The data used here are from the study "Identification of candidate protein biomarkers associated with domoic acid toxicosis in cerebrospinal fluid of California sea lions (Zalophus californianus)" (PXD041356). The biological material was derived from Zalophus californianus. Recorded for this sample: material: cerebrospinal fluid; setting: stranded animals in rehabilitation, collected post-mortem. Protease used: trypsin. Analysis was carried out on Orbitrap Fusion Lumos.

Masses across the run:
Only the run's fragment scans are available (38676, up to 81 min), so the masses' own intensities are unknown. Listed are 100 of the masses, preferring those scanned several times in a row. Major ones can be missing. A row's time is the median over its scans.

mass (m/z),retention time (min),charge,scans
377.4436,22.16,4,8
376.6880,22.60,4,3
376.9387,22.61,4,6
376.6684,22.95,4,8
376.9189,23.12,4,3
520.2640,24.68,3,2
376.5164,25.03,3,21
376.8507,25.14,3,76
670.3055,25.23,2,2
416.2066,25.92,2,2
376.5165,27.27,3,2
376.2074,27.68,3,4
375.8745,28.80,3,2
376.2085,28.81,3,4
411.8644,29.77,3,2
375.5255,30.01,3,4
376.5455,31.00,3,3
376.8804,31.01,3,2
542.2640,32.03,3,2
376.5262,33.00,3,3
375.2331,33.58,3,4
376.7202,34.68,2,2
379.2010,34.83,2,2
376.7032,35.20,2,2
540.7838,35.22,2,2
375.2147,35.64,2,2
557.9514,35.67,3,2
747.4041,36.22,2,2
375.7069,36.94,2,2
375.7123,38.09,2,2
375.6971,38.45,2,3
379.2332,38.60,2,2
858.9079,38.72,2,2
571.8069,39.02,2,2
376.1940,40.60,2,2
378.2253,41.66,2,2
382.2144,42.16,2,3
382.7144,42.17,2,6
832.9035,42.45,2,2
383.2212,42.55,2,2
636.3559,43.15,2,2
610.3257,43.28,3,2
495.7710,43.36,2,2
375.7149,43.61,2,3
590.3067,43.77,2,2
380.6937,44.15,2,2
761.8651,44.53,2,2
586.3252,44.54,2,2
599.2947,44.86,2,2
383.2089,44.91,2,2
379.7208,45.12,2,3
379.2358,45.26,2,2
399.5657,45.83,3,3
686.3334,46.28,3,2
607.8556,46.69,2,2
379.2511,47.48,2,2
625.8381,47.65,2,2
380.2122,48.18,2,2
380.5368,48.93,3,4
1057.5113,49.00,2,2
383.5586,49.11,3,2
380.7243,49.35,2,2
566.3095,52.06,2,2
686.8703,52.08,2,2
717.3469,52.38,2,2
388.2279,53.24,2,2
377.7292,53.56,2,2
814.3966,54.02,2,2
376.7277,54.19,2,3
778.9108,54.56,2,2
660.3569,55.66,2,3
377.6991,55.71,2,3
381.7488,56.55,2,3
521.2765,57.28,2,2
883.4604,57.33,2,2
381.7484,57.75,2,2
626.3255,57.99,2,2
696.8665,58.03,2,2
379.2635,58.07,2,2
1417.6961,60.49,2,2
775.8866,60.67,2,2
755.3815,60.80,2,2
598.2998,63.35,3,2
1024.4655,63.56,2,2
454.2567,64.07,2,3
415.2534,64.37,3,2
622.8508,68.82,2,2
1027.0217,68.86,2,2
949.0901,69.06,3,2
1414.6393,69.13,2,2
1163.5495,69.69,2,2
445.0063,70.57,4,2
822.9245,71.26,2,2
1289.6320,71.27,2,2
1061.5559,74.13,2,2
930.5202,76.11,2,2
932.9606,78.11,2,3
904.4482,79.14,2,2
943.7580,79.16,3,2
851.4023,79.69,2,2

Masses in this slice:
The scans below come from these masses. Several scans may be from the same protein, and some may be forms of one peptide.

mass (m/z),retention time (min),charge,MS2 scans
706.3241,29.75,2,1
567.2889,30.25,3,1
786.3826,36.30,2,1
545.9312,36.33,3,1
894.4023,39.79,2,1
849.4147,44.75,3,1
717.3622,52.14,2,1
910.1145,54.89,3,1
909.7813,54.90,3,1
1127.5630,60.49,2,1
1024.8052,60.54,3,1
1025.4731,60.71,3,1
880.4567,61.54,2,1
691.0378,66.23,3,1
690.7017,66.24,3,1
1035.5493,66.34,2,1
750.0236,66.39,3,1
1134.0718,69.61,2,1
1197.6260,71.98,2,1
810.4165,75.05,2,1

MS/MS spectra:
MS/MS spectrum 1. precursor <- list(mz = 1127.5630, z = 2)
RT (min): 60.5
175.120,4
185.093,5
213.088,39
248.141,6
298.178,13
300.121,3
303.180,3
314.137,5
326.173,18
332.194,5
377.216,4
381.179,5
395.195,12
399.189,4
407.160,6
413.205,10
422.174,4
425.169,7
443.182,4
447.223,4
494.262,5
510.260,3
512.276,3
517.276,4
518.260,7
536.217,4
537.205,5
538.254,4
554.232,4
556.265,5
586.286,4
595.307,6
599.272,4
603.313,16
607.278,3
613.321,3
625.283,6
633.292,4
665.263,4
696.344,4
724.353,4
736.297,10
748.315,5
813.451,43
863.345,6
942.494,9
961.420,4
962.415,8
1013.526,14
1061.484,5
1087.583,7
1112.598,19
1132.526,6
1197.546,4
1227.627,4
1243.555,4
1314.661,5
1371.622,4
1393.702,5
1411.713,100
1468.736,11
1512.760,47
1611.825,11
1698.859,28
Fragment ions: y1 175.120, y3 377.216, y5 603.313, y7 813.451, y8 942.494, y9 1013.526, y10 1112.598, y11 1227.627, y12 1314.661, y13 1411.713, y14 1512.760, y15 1611.825, y16 1698.859, b4 443.182, b5 556.265, y5-NH3 586.286, y13-H2O 1393.702, b2-H2O 213.088, b4-H2O 425.169, b5-H2O 538.254, b6-H2O 625.283, b7-H2O 724.353, int(PS) 185.093, int(VTP) 298.178, int(PSD) 300.121, int(TPD) 314.137, int(PDI) 326.173, int(PSDV) 399.189, int(PDIS) 413.205, int(PDISV) 512.276, int(PSDVAE) 599.272, int(PDISVT) 613.321
Top candidate: ETPDISVTPSDVAEPLPETTR
Confidence: firm
From: Microtubule-associated protein (MAP2, A0A6J2CJF9)

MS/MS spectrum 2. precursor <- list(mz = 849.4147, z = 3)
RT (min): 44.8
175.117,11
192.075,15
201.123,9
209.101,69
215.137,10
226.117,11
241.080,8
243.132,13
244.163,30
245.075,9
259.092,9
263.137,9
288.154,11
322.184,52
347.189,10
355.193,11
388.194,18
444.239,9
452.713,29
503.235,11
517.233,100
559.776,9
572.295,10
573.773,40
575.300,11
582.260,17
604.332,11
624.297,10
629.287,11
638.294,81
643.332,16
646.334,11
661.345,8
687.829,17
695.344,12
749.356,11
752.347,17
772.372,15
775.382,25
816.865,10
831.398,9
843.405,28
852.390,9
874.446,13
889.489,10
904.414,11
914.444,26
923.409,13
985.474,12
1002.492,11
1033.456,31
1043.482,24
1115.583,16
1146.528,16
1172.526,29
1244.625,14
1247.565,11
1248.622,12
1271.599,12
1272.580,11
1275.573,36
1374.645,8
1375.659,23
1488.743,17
Fragment ions: y2 244.163, y4 444.239, y5 572.295, y6 643.332, y7 772.372, y8 843.405, y9 914.444, y10 1043.482, y11 1172.526, y12 1271.599, b5 575.300, b5 2+ 288.154, b6 646.334, b7 775.382, b7 2+ 388.194, b8 904.414, b8 2+ 452.713, b9 1033.456, b9 2+ 517.233, b10 1146.528, b10 2+ 573.773, b11 1275.573, b11 2+ 638.294, b12 1374.645, b12 2+ 687.829, b13 2+ 752.347, b14 2+ 816.865, b15 2+ 852.390, y3-H2O 355.193, b11-H2O 2+ 629.287, int(HA) 209.101, int(EL-CO) 215.137, int(EL) 243.132
Top candidate: RPSPHAEEELEVEEAAEAQAEPK
Confidence: good
From: Microtubule-associated protein (MAP2, A0A6J2CJF9)

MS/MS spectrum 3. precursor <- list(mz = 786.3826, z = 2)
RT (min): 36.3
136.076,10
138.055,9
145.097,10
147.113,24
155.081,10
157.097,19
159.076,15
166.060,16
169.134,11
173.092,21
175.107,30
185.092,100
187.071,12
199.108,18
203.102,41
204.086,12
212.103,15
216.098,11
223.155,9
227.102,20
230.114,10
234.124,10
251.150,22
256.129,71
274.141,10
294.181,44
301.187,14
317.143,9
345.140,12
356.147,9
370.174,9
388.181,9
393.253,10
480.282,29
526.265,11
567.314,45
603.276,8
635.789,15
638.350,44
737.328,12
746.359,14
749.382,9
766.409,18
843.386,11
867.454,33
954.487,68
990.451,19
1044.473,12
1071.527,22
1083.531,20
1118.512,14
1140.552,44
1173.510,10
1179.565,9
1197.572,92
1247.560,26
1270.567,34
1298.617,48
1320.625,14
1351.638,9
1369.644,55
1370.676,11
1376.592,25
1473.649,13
Fragment ions: y1 147.113, y2 294.181, y3 393.253, y4 480.282, y5 567.314, y6 638.350, y7 766.409, y8 867.454, y9 954.487, y10 1083.531, y11 1140.552, y12 1197.572, y13 1298.617, b2 203.102, b3 274.141, y7-NH3 749.382, y12-H2O 1179.565, y14-H2O 1351.638, b2-H2O 185.092, b3-H2O 256.129, a2 175.107, int(TA-CO) 145.097, int(TA-H2O) 155.081, int(TG) 159.076, int(TA) 173.092, int(GE) 187.071, int(TQ-H2O) 212.103, int(TGG) 216.098, int(TQ) 230.114, int(STQ) 317.143, int(TGGE) 345.140, int(STQA) 388.181
Top candidate: TTATGGESTQASSVFK
Confidence: firm
From: Microtubule-associated protein (MAP2, A0A6J2CJF9)

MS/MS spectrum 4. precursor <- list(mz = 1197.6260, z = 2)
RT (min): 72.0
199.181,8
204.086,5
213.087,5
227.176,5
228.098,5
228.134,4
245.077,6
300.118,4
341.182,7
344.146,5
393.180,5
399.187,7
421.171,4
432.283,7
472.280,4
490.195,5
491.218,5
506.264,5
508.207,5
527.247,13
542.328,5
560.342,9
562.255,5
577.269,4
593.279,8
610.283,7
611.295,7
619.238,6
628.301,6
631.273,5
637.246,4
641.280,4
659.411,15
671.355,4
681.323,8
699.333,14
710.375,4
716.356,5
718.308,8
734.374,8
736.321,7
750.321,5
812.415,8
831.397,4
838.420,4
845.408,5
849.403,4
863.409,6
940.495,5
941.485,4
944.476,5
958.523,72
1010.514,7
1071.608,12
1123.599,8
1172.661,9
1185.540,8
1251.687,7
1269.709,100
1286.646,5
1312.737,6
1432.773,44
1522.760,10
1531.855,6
Fragment ions: y4 432.283, y5 560.342, y6 659.411, y9 958.523, y10 1071.608, y11 1172.661, y12 1269.709, y13 1432.773, y14 1531.855, b2 227.176, b5 472.280, b7 734.374, b8 863.409, y5-H2O 542.328, b8-H2O 845.408, b9-H2O 944.476, a2 199.181, int(VQ) 228.134, int(DE) 245.077, int(PSD) 300.118, int(DEV) 344.146, int(SSAF) 393.180, int(PSDV) 399.187, int(SAFD) 421.171, int(FDEV) 491.218, int(PSDVQ) 527.247
Top candidate: LLSSAFDEVYPTLPSDVQTAIK
Confidence: firm
From: Importin-5 (IPO5, A0A6J2CNW6)

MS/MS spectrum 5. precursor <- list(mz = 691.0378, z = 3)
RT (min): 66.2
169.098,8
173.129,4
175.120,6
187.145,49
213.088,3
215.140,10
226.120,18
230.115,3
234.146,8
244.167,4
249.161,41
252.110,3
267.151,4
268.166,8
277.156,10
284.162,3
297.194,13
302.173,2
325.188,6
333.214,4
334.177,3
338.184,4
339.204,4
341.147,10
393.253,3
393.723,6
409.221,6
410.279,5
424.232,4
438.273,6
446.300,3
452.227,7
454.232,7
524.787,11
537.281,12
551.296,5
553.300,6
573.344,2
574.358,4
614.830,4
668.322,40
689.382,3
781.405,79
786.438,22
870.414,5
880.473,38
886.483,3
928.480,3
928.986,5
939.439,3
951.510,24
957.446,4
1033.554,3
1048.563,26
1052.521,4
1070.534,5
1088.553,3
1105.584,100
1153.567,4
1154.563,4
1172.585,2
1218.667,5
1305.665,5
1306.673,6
Fragment ions: y2 234.146, y3 333.214, y4 446.300, y5 574.358, y6 689.382, y7 786.438, y7 2+ 393.723, y10 2+ 551.296, y12 1305.665, y18 2+ 928.480, b2 215.140, b3 302.173, b3-H2O 284.162, b10-H2O 951.510, b12-H2O 1153.567, a2 187.145, int(GGH) 252.110, int(PDQ) 341.147, int(LPDQ) 454.232, int(PDQLV) 553.300, y18 2+ M+1 928.986, b12-H2O M+1 1154.563, y12 M+1 1306.673
Top candidate: TLSLGGHVGFDSLPDQLVSK selected as M+1
Confidence: firm
From: Septin-8 isoform X1 (SEPTIN8, A0A6J2DUX5)

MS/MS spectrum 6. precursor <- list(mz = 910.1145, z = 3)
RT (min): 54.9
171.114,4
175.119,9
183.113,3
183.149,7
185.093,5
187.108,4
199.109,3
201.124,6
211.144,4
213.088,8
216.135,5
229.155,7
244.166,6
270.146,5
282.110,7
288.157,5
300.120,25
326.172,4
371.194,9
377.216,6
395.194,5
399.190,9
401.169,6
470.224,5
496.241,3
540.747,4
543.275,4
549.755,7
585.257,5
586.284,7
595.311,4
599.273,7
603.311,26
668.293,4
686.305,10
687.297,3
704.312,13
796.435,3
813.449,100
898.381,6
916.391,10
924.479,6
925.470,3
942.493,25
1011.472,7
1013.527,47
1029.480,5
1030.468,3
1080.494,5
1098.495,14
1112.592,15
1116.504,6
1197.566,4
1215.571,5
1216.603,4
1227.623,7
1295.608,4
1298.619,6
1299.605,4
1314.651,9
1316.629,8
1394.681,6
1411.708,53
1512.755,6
Fragment ions: y1 175.119, y3 377.216, y5 603.311, y7 813.449, y8 942.493, y9 1013.527, y10 1112.592, y11 1227.623, y12 1314.651, y13 1411.708, y14 1512.755, b6 704.312, b8 916.391, b9 1029.480, b10 1116.504, b11 1215.571, b12 1316.629, y5-NH3 586.284, y8-H2O 924.479, y8-NH3 925.470, y13-NH3 1394.681, b5-H2O 585.257, b6-H2O 686.305, b8-H2O 898.381, b9-H2O 1011.472, b10-H2O 1098.495, b10-H2O 2+ 549.755, b11-H2O 1197.566, b12-H2O 1298.619, b12-NH3 1299.605, int(VA) 171.114, int(IS-H2O) 183.113, int(PL-CO) 183.149, int(PS) 185.093, int(SV) 187.108, int(TP) 199.109, int(IS) 201.124, int(PL) 211.144, int(PD) 213.088, int(SK) 216.135, int(SVT-H2O) 270.146, int(PSD-H2O) 282.110, int(SVT) 288.157, int(PSD) 300.120, int(PDI) 326.172, int(PSDV) 399.190, int(TPSD) 401.169, int(PSDVA) 470.224, int(PSDVAE) 599.273
Top candidate: EESKETPDISVTPSDVAEPLPETTR selected as M+1
Confidence: firm
From: Microtubule-associated protein (MAP2, A0A6J2CJF9)

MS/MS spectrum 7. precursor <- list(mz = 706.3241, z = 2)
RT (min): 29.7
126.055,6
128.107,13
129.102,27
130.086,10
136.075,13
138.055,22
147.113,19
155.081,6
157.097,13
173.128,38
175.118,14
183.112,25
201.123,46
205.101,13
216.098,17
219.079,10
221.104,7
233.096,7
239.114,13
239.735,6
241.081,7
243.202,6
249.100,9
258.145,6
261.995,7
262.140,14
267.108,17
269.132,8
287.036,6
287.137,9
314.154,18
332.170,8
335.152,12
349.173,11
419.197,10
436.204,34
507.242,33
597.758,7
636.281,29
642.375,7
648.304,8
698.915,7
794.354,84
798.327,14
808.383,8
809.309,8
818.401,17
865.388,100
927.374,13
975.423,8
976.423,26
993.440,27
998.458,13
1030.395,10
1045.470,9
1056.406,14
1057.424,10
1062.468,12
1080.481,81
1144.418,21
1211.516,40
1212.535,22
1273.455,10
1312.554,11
Fragment ions: y1 147.113, y2 262.140, y3 349.173, y4 436.204, y5 507.242, y6 636.281, y8 794.354, y9 865.388, y10 993.440, y11 1080.481, y12 1211.516, y13 1312.554, b2 201.123, b3 332.170, b4 419.197, b10 976.423, y1-H2O 129.102, y1-NH3 130.086, y10-H2O 975.423, y11-H2O 1062.468, y12-NH3 2+ 597.758, b2-H2O 183.112, b3-H2O 314.154, b11-H2O 1045.470, a2 173.128, int(TM-CO) 205.101, int(SQ) 216.098, int(MS) 219.079, int(TM) 233.096, int(SQA) 287.137
Top candidate: VTMSQASAEASSDK
Confidence: firm
From: Protein-arginine deiminase (PADI2, A0A6J2FNF0)
Probably mixed in: AHTETEEEELQAQDGTQAK (3+, m/z 705.66): b7 798.327, y8 818.401, b8 927.374, b9 1056.406

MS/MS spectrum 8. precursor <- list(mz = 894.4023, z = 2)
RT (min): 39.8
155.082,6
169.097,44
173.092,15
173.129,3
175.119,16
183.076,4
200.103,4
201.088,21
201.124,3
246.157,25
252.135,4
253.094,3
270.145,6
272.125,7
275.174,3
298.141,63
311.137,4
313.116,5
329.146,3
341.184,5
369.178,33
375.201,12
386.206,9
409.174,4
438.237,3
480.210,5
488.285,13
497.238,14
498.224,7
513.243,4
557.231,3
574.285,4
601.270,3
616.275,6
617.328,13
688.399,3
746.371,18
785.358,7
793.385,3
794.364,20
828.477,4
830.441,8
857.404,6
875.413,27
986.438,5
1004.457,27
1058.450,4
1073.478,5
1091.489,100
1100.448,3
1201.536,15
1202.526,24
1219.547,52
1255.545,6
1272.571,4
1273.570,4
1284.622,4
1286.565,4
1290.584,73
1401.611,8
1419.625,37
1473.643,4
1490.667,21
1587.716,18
Fragment ions: y1 175.119, y2 246.157, y3 375.201, y4 488.285, y5 617.328, y6 746.371, y7 875.413, y8 1004.457, y9 1091.489, y10 1219.547, y11 1290.584, y12 1419.625, y13 1490.667, y14 1587.716, y14 2+ 794.364, b2 201.088, b3 298.141, b4 369.178, b5 498.224, y7-H2O 857.404, y8-H2O 986.438, y9-H2O 1073.478, y10-H2O 1201.536, y10-NH3 1202.526, y10-H2O 2+ 601.270, y11-H2O 1272.571, y11-NH3 1273.570, y12-H2O 1401.611, y13-NH3 1473.643, y14-H2O 2+ 785.358, b2-H2O 183.076, b5-H2O 480.210, a2 173.092, a3 270.145, a4 341.184, int(PA) 169.097, int(AQ) 200.103, int(AEA) 272.125, int(EAQ-H2O) 311.137, int(EAQ) 329.146, int(PAEAQ) 497.238
Top candidate: AEPAEAQSEEEEIEAR
Confidence: firm
From: Microtubule-associated protein (MAP2, A0A6J2CJF9)

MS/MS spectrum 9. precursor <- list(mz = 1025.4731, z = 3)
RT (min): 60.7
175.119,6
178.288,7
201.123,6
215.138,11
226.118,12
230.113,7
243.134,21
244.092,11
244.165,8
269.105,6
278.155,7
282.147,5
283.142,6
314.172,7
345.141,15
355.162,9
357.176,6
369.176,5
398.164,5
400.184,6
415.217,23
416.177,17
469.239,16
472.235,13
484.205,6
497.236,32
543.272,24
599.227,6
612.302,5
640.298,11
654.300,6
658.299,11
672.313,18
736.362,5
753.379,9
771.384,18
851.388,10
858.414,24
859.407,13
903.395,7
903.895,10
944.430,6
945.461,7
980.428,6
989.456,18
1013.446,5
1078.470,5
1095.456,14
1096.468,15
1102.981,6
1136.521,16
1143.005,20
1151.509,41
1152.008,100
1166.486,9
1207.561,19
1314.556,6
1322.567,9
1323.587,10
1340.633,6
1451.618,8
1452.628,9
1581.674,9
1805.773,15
Fragment ions: y2 278.155, y4 472.235, y6 672.313, y8 858.414, y9 989.456, y10 1136.521, y11 1207.561, y12 1322.567, y13 1451.618, y16 1805.773, y16 2+ 903.395, y21 2+ 1102.981, y22 2+ 1151.509, b2 243.134, b3 314.172, b4 415.217, b5 543.272, b6 658.299, b7 771.384, y6-H2O 654.300, y22-NH3 2+ 1143.005, b6-H2O 640.298, b7-H2O 753.379, a2 215.138, int(PQ) 226.118, int(TQ) 230.113, int(QD) 244.092, int(HM) 269.105, int(PPS) 282.147, int(TQD) 345.141, int(PQE) 355.162, int(QDL) 357.176, int(PPSS) 369.176, int(PSSGA) 400.184, int(ATQD) 416.177, int(PQEE) 484.205, int(PPSSGA) 497.236, int(PQEED) 599.227, y16 2+ M+1 903.895, y22 2+ M+1 1152.008, y13 M+1 1452.628
Top candidate: LEATQDLPPSSGAPQEEDAFMSVEAGHMK selected as M+2
Confidence: firm
From: Microtubule-associated protein (MAP2, A0A6J2CJF9)

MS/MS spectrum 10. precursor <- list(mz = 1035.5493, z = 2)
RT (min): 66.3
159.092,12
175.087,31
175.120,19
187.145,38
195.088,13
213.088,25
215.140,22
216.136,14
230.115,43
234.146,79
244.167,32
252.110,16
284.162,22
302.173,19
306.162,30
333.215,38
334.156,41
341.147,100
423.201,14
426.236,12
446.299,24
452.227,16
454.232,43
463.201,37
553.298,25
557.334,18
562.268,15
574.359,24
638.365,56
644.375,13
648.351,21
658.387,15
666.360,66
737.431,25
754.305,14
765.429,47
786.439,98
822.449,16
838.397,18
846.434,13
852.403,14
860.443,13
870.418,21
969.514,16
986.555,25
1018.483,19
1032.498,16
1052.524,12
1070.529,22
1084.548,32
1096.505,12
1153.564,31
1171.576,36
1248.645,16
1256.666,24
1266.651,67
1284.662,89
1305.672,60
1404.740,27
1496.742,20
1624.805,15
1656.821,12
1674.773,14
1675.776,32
Fragment ions: y2 234.146, y3 333.215, y4 446.299, y5 574.359, y7 786.439, y9 986.555, y11 1248.645, y12 1305.672, y13 1404.740, b2 215.140, b3 302.173, b7 666.360, b8 765.429, b9 822.449, b10 969.514, b11 1084.548, b12 1171.576, b13 1284.662, b15 1496.742, b16 1624.805, y2-H2O 216.136, y5-NH3 557.334, b3-H2O 284.162, b7-H2O 648.351, b12-H2O 1153.564, b13-H2O 1266.651, b17-H2O 2+ 860.443, a2 187.145, a7 638.365, a8 737.431, a13 1256.666, int(GH) 195.088, int(PD) 213.088, int(GGH) 252.110, int(PDQ) 341.147, int(LPDQ) 454.232, int(PDQLV) 553.298
Top candidate: TLSLGGHVGFDSLPDQLVSK
Confidence: firm
From: Septin-8 isoform X1 (SEPTIN8, A0A6J2DUX5)
Probably mixed in: FWEVISDEHGIDPTGTYHGDSDLQLDR (3+, m/z 1034.81): y1 175.120, b2 334.156, b3 463.201, b4 562.268, y5 644.375, y7 846.434, y9 1018.483, y15 1674.773

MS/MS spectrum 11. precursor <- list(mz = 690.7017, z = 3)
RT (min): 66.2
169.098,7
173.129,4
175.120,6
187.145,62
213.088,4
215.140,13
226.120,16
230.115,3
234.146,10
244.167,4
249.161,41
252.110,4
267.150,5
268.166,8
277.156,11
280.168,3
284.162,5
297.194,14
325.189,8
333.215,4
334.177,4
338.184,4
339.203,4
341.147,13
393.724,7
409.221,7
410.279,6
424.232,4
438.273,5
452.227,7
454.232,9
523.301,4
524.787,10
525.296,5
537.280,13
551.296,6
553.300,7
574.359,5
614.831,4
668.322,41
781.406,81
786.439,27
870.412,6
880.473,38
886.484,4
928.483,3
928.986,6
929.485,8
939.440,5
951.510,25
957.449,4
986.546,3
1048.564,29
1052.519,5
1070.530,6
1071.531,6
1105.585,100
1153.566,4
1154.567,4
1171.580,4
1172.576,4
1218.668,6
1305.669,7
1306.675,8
Same neutral mass as scan 10, in a different charge state and at about the same time. The peaks in common include that scan's b2, b12, y2, y3, y5, y7 and y12.
Fragment ions: y2 234.146, y3 333.215, y5 574.359, y7 786.439, y7 2+ 393.724, y10 2+ 551.296, y12 1305.669, y18 2+ 928.483, b2 215.140, b12 1171.580, b3-H2O 284.162, b10-H2O 951.510, b12-H2O 1153.566, a2 187.145, int(GGH) 252.110, int(PDQ) 341.147, int(LPDQ) 454.232, int(PDQLV) 553.300, y18 2+ M+1 928.986, y18 2+ M+2 929.485, b12-H2O M+1 1154.567, b12 M+1 1172.576, y12 M+1 1306.675
Top candidate: TLSLGGHVGFDSLPDQLVSK
Confidence: good
From: Septin-8 isoform X1 (SEPTIN8, A0A6J2DUX5)
Probably mixed in: YLGPAVLMQAYR (2+, m/z 691.37): y1 175.120, b2 277.156, b3 334.177, y2 338.184, y3 409.221, y4 537.280, y5 668.322, y6 781.406, y7 880.473, y9 1048.564, y10 1105.585, y11 1218.668

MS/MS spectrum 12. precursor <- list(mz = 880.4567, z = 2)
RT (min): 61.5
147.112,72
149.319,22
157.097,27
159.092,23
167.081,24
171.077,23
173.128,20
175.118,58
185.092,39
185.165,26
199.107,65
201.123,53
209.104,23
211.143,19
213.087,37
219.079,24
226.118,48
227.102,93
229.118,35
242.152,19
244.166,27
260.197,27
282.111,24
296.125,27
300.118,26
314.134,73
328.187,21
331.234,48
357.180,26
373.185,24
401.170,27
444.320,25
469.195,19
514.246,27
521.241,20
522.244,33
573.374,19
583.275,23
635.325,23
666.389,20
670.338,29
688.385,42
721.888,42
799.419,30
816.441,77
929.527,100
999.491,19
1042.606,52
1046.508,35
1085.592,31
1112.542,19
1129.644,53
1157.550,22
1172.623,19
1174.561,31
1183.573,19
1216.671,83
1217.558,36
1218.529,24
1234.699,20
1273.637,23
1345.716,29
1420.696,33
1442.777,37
Fragment ions: y1 147.112, y2 260.197, y3 331.234, y4 444.320, y6 688.385, y7 816.441, y8 929.527, y9 1042.606, y10 1129.644, y11 1216.671, y12 1345.716, y13 1442.777, y13 2+ 721.888, y7-NH3 799.419, b2-H2O 213.087, b3-H2O 300.118, int(SPE-H2O) 296.125, int(SPE) 314.134, int(PESSL) 514.246
Top candidate: ETSPESSLIQDEIAIK
Confidence: firm
From: Microtubule-associated protein (MAP2, A0A6J2CJF9)
Probably mixed in: LPQFVQSADLEVQER (2+, m/z 879.96): y1 175.118, b2 211.143, y9 1046.508, y10 1174.561, y11 1273.637, y12 1420.696

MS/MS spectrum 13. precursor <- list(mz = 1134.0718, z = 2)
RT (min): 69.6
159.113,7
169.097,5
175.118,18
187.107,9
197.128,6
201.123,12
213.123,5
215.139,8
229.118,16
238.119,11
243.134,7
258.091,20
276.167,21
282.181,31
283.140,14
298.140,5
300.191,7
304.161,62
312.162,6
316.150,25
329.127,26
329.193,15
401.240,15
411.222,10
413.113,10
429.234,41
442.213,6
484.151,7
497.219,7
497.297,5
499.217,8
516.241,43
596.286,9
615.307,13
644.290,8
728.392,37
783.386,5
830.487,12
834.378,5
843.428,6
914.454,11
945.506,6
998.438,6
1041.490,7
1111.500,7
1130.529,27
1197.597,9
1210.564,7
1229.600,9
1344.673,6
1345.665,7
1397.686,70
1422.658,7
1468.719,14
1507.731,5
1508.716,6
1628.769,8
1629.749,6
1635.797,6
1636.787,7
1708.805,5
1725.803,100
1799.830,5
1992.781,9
Fragment ions: y1 175.118, y2 304.161, y4 516.241, y5 615.307, y6 728.392, y7 843.428, y8 914.454, y10 1130.529, y11 1229.600, y13 1397.686, y14 1468.719, y15 1628.769, y16 1725.803, b2 201.123, b3 300.191, b4 429.234, y4-NH3 499.217, b3-H2O 282.181, b4-H2O 411.222, a4 401.240, int(SV-CO) 159.113, int(AP) 169.097, int(SV) 187.107, int(VP) 197.128, int(EI-CO) 215.139, int(VE) 229.118, int(EI) 243.134, int(PC[Carbamidomethyl]) 258.091, int(SVE-H2O) 298.140, int(SVE) 316.150, int(PC[Carbamidomethyl]A) 329.127, int(IPC[Carbamidomethyl]A) 442.213, int(PC[Carbamidomethyl]APA) 497.219, int(PC[Carbamidomethyl]APAV) 596.286
Top candidate: LSVEIPC[Carbamidomethyl]APAVSEADLVPDER
Confidence: firm
From: Microtubule-associated protein (MAP2, A0A6J2CJF9)

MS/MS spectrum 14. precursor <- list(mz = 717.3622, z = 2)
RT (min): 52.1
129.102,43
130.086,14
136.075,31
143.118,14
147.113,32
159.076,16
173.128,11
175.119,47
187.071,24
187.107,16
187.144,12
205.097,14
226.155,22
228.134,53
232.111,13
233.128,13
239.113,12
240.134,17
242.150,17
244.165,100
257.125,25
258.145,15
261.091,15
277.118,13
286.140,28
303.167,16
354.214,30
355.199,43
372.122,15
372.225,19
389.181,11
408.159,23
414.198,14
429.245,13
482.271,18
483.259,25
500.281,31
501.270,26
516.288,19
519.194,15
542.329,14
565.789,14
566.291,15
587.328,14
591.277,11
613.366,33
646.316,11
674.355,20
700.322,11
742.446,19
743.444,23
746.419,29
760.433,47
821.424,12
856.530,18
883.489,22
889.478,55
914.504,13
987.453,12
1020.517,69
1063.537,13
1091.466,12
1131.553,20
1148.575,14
Fragment ions: y1 147.113, y2 244.165, y3 372.225, y4 500.281, y5 613.366, y6 760.433, y7 889.478, y8 1020.517, y9 1148.575, b2 187.071, b3 286.140, b4 414.198, y1-H2O 129.102, y1-NH3 130.086, y2-H2O 226.155, y3-H2O 354.214, y3-NH3 355.199, y4-H2O 482.271, y4-NH3 483.259, y9-NH3 1131.553, y9-H2O 2+ 565.789, a2 159.076, a3 258.145, int(VQ) 228.134, int(IQ) 242.150, int(QQ) 257.125, int(ME) 261.091, int(EF) 277.118, int(MEF) 408.159, y9-H2O 2+ M+1 566.291
Top candidate: ADVQMEFIQQPK
Confidence: firm
From: Microtubule-associated protein (MAP2, A0A6J2CJF9)

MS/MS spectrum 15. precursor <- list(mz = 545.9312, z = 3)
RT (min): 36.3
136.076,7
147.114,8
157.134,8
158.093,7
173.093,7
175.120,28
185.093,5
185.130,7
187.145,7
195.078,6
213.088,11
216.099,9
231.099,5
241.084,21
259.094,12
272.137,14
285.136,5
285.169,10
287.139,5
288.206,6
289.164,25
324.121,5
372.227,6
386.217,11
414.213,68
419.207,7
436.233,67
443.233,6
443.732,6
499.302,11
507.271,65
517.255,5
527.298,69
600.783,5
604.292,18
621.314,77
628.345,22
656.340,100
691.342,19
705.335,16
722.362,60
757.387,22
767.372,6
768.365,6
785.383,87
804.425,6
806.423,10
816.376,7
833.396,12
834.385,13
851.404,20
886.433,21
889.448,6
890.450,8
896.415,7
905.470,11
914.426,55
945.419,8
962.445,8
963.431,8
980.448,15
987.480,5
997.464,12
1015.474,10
Fragment ions: y1 175.120, y2 289.164, y3 436.233, y4 507.271, y5 621.314, y6 722.362, y7 851.404, y8 980.448, b2 285.169, b3 414.213, b4 527.298, b5 656.340, b6 785.383, b7 914.426, b8 1015.474, b10 2+ 600.783, y1-NH3 158.093, y2-NH3 272.137, y3-NH3 419.207, y5-NH3 604.292, y6-NH3 705.335, y7-H2O 833.396, y7-NH3 834.385, y8-H2O 962.445, y8-NH3 963.431, b6-H2O 767.372, b7-H2O 896.415, b8-H2O 997.464, a3 386.217, a4 499.302, a5 628.345, a6 757.387, a7 886.433, a8 987.480, int(ET-H2O) 213.088, int(TN) 216.099, int(ET) 231.099, int(EE-H2O) 241.084, int(EE) 259.094, int(TNA) 287.139
Top candidate: RQELEEETNAFNR
Confidence: firm
From: Septin-8 isoform X1 (SEPTIN8, A0A6J2DUX5)

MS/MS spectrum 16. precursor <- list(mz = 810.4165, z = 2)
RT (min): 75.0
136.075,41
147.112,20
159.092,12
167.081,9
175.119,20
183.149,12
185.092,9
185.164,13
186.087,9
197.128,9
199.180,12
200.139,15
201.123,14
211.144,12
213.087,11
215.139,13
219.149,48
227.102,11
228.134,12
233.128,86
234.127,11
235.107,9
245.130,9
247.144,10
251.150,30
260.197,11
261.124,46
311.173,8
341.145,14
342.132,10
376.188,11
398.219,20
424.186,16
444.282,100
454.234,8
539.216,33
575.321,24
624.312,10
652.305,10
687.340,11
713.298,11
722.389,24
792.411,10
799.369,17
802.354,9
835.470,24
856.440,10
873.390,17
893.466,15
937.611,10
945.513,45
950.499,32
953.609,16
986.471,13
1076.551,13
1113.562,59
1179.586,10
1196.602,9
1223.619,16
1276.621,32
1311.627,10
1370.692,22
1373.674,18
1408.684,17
Fragment ions: y1 147.112, y2 260.197, y4 444.282, y5 575.321, y6 722.389, y7 835.470, y8 950.499, y9 1113.562, y10 1276.621, y11 1373.674, y11 2+ 687.340, b2 247.144, b5-H2O 652.305, a2 219.149, int(DLF) 376.188, int(PYY) 424.186, int(PYYD) 539.216, int(PYYDLF) 799.369, immonium Y 136.075
Top candidate: FVPYYDLFMPSLK
Confidence: fair
Competing matches: FVPYYDIFMPSLK, speculative
These differ only by I and L, which have the same mass.
From: Importin-5 (IPO5, A0A6J2CNW6)

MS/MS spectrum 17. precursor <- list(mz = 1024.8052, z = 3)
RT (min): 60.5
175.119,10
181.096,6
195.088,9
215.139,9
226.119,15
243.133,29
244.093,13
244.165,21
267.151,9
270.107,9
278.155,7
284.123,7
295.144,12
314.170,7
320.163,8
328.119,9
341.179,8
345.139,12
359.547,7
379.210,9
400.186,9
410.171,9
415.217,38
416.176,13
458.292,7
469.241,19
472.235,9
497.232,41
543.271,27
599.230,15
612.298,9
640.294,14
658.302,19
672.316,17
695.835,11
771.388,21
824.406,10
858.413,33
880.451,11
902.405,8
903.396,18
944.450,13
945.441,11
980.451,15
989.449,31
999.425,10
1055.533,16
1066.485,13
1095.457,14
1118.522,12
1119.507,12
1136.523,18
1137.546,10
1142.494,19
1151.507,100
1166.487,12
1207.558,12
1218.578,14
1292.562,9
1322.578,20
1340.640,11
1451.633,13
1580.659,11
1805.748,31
Fragment ions: y2 278.155, y4 472.235, y6 672.316, y8 858.413, y9 989.449, y10 1136.523, y11 1207.558, y12 1322.578, y13 1451.633, y14 1580.659, y16 1805.748, y16 2+ 903.396, y22 2+ 1151.507, b2 243.133, b3 314.170, b4 415.217, b5 543.271, b6 658.302, b7 771.388, y10-H2O 1118.522, y10-NH3 1119.507, y22-H2O 2+ 1142.494, b6-H2O 640.294, a2 215.139, int(GH) 195.088, int(PQ) 226.119, int(QD) 244.093, int(TQD) 345.139, int(ATQD) 416.176, int(PPSSGA) 497.232, int(PQEED) 599.230
Top candidate: LEATQDLPPSSGAPQEEDAFMSVEAGHMK
Confidence: firm
From: Microtubule-associated protein (MAP2, A0A6J2CJF9)

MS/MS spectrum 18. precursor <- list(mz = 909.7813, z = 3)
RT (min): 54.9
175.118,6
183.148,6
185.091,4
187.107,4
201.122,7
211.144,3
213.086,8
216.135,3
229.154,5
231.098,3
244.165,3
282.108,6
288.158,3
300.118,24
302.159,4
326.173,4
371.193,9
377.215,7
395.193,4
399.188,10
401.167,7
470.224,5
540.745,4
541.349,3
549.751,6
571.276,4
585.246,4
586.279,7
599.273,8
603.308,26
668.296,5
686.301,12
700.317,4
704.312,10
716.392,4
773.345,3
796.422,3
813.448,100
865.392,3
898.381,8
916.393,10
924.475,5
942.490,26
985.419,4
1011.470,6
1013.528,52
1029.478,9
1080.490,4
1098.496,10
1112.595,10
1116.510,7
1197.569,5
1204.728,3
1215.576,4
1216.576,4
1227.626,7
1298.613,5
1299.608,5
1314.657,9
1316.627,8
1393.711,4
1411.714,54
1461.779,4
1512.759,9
Relative to scan 1, this peptide measures about 473.21 Da heavier. Shared peaks include scan 1's y7, y8, y9, y10, y11, y12, y13 and y14. Shifted by that mass: that scan's b4 to 916.393 (b8 here), b5 to 1029.478 (b9 here).
Fragment ions: y1 175.118, y3 377.215, y5 603.308, y5 2+ 302.159, y6 716.392, y7 813.448, y8 942.490, y9 1013.528, y10 1112.595, y11 1227.626, y12 1314.657, y13 1411.714, y14 1512.759, b6 704.312, b8 916.393, b9 1029.478, b10 1116.510, b11 1215.576, b12 1316.627, y5-NH3 586.279, y7-NH3 796.422, y8-H2O 924.475, y13-H2O 1393.711, b6-H2O 686.301, b8-H2O 898.381, b9-H2O 1011.470, b10-H2O 1098.496, b10-H2O 2+ 549.751, b11-H2O 1197.569, b12-H2O 1298.613, b12-NH3 1299.608, a2 231.098, int(PL-CO) 183.148, int(PS) 185.091, int(SV) 187.107, int(IS) 201.122, int(PL) 211.144, int(PD) 213.086, int(SK) 216.135, int(PSD-H2O) 282.108, int(SVT) 288.158, int(PSD) 300.118, int(PDI) 326.173, int(PSDV) 399.188, int(TPSD) 401.167, int(PSDVA) 470.224, int(PSDVAE) 599.273, b11 M+1 1216.576
Top candidate: EESKETPDISVTPSDVAEPLPETTR
Confidence: firm
From: Microtubule-associated protein (MAP2, A0A6J2CJF9)

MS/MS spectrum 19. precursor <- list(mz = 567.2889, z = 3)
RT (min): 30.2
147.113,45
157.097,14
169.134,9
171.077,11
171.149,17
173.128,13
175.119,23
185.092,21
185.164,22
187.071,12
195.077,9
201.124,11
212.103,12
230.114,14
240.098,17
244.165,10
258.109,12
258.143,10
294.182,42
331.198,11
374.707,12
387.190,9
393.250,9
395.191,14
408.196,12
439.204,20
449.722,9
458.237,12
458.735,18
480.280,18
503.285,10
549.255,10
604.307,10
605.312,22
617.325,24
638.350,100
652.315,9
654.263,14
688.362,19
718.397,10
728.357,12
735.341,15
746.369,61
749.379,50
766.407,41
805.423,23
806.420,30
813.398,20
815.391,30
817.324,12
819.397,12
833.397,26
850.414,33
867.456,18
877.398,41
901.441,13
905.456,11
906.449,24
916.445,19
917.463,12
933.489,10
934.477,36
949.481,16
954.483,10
Compared with scan 3, this peptide measures about 128.09 Da heavier. Shared peaks include that scan's y1, y2, y3, y4, y6, y7, y8 and y9. Shifted by that mass: scan 3's b2 to 331.198 (b3 here).
Fragment ions: y1 147.113, y2 294.182, y3 393.250, y4 480.280, y6 638.350, y7 766.407, y8 867.456, y9 954.483, b3 331.198, b5 503.285, b7 617.325, b8 746.369, b9 833.397, y7-NH3 749.379, y7-H2O 2+ 374.707, b3-H2O 2+ 157.097, b8-H2O 728.357, b9-H2O 815.391, b9-H2O 2+ 408.196, b10-H2O 916.445, int(GE) 187.071, int(TQ-H2O) 212.103, int(TQ) 230.114
Top candidate: KTTATGGESTQASSVFK
Confidence: firm
From: Microtubule-associated protein (MAP2, A0A6J2CJF9)

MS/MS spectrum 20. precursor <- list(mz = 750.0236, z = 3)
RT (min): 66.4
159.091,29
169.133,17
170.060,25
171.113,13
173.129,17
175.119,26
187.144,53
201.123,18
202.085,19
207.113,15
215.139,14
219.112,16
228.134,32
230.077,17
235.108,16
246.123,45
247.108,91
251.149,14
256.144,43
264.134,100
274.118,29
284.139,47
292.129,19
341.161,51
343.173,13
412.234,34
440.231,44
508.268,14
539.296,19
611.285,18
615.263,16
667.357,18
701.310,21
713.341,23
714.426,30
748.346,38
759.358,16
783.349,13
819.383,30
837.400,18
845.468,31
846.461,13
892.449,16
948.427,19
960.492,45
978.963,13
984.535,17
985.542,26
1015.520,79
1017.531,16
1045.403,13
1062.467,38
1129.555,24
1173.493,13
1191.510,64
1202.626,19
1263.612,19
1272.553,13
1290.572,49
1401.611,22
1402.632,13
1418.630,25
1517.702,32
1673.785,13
Fragment ions: y4 508.268, y5 611.285, y6 748.346, y7 819.383, y8 948.427, y9 1062.467, y10 1191.510, y11 1290.572, y12 1418.630, y13 1517.702, y13 2+ 759.358, y15 1673.785, y15 2+ 837.400, y17 2+ 978.963, b2 292.129, y10-H2O 1173.493, y11-H2O 1272.553, y12-NH3 1401.611, y12-NH3 2+ 701.310, b2-H2O 274.118, b5-NH3 615.263, b6-H2O 713.341, a2 264.134, int(PWG) 341.161, int(PWGV) 440.231, int(PWGVV) 539.296, int(PWGVVQ) 667.357, immonium W 159.091
Top candidate: QYPWGVVQVENEAHCDFVK
Confidence: firm
From: Septin-8 isoform X1 (SEPTIN8, A0A6J2DUX5)

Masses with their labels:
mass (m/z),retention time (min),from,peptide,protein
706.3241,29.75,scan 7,VTMSQASAEASSDK,PADI2
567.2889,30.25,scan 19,KTTATGGESTQASSVFK,MAP2
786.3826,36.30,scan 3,TTATGGESTQASSVFK,MAP2
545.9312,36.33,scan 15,RQELEEETNAFNR,SEPTIN8
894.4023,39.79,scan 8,AEPAEAQSEEEEIEAR,MAP2
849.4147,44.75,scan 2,RPSPHAEEELEVEEAAEAQAEPK,MAP2
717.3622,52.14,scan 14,ADVQMEFIQQPK,MAP2
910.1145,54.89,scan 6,EESKETPDISVTPSDVAEPLPETTR selected as M+1,MAP2
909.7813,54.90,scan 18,EESKETPDISVTPSDVAEPLPETTR,MAP2
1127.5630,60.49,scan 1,ETPDISVTPSDVAEPLPETTR,MAP2
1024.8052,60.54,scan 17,LEATQDLPPSSGAPQEEDAFMSVEAGHMK,MAP2
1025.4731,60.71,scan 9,LEATQDLPPSSGAPQEEDAFMSVEAGHMK selected as M+2,MAP2
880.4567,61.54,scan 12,ETSPESSLIQDEIAIK,MAP2
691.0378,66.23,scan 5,TLSLGGHVGFDSLPDQLVSK selected as M+1,SEPTIN8
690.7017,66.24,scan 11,TLSLGGHVGFDSLPDQLVSK,SEPTIN8
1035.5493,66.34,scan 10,TLSLGGHVGFDSLPDQLVSK,SEPTIN8
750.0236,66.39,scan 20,QYPWGVVQVENEAHCDFVK,SEPTIN8
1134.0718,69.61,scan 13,LSVEIPC[Carbamidomethyl]APAVSEADLVPDER,MAP2
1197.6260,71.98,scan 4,LLSSAFDEVYPTLPSDVQTAIK,IPO5
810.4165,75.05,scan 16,FVPYYDLFMPSLK (I or L uncertain),IPO5

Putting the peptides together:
- Scans 1, 2, 3, 6, 8, 9, 12, 13, 14, 17, 18 and 19: 10 peptides of Microtubule-associated protein (MAP2, A0A6J2CJF9). These scans cover residues 1158-1186, 1239-1328, 1408-1430 and 1591-1607 of its 1970 residues.
- Scans 4 and 16: 2 peptides of Importin-5 (IPO5, A0A6J2CNW6). These scans cover residues 69-90 and 527-539 of its 1097 residues.
- Scans 5, 10, 11, 15 and 20: 3 peptides of Septin-8 isoform X1 (SEPTIN8, A0A6J2DUX5). These scans cover residues 18-37, 257-275 and 388-400 of its 484 residues.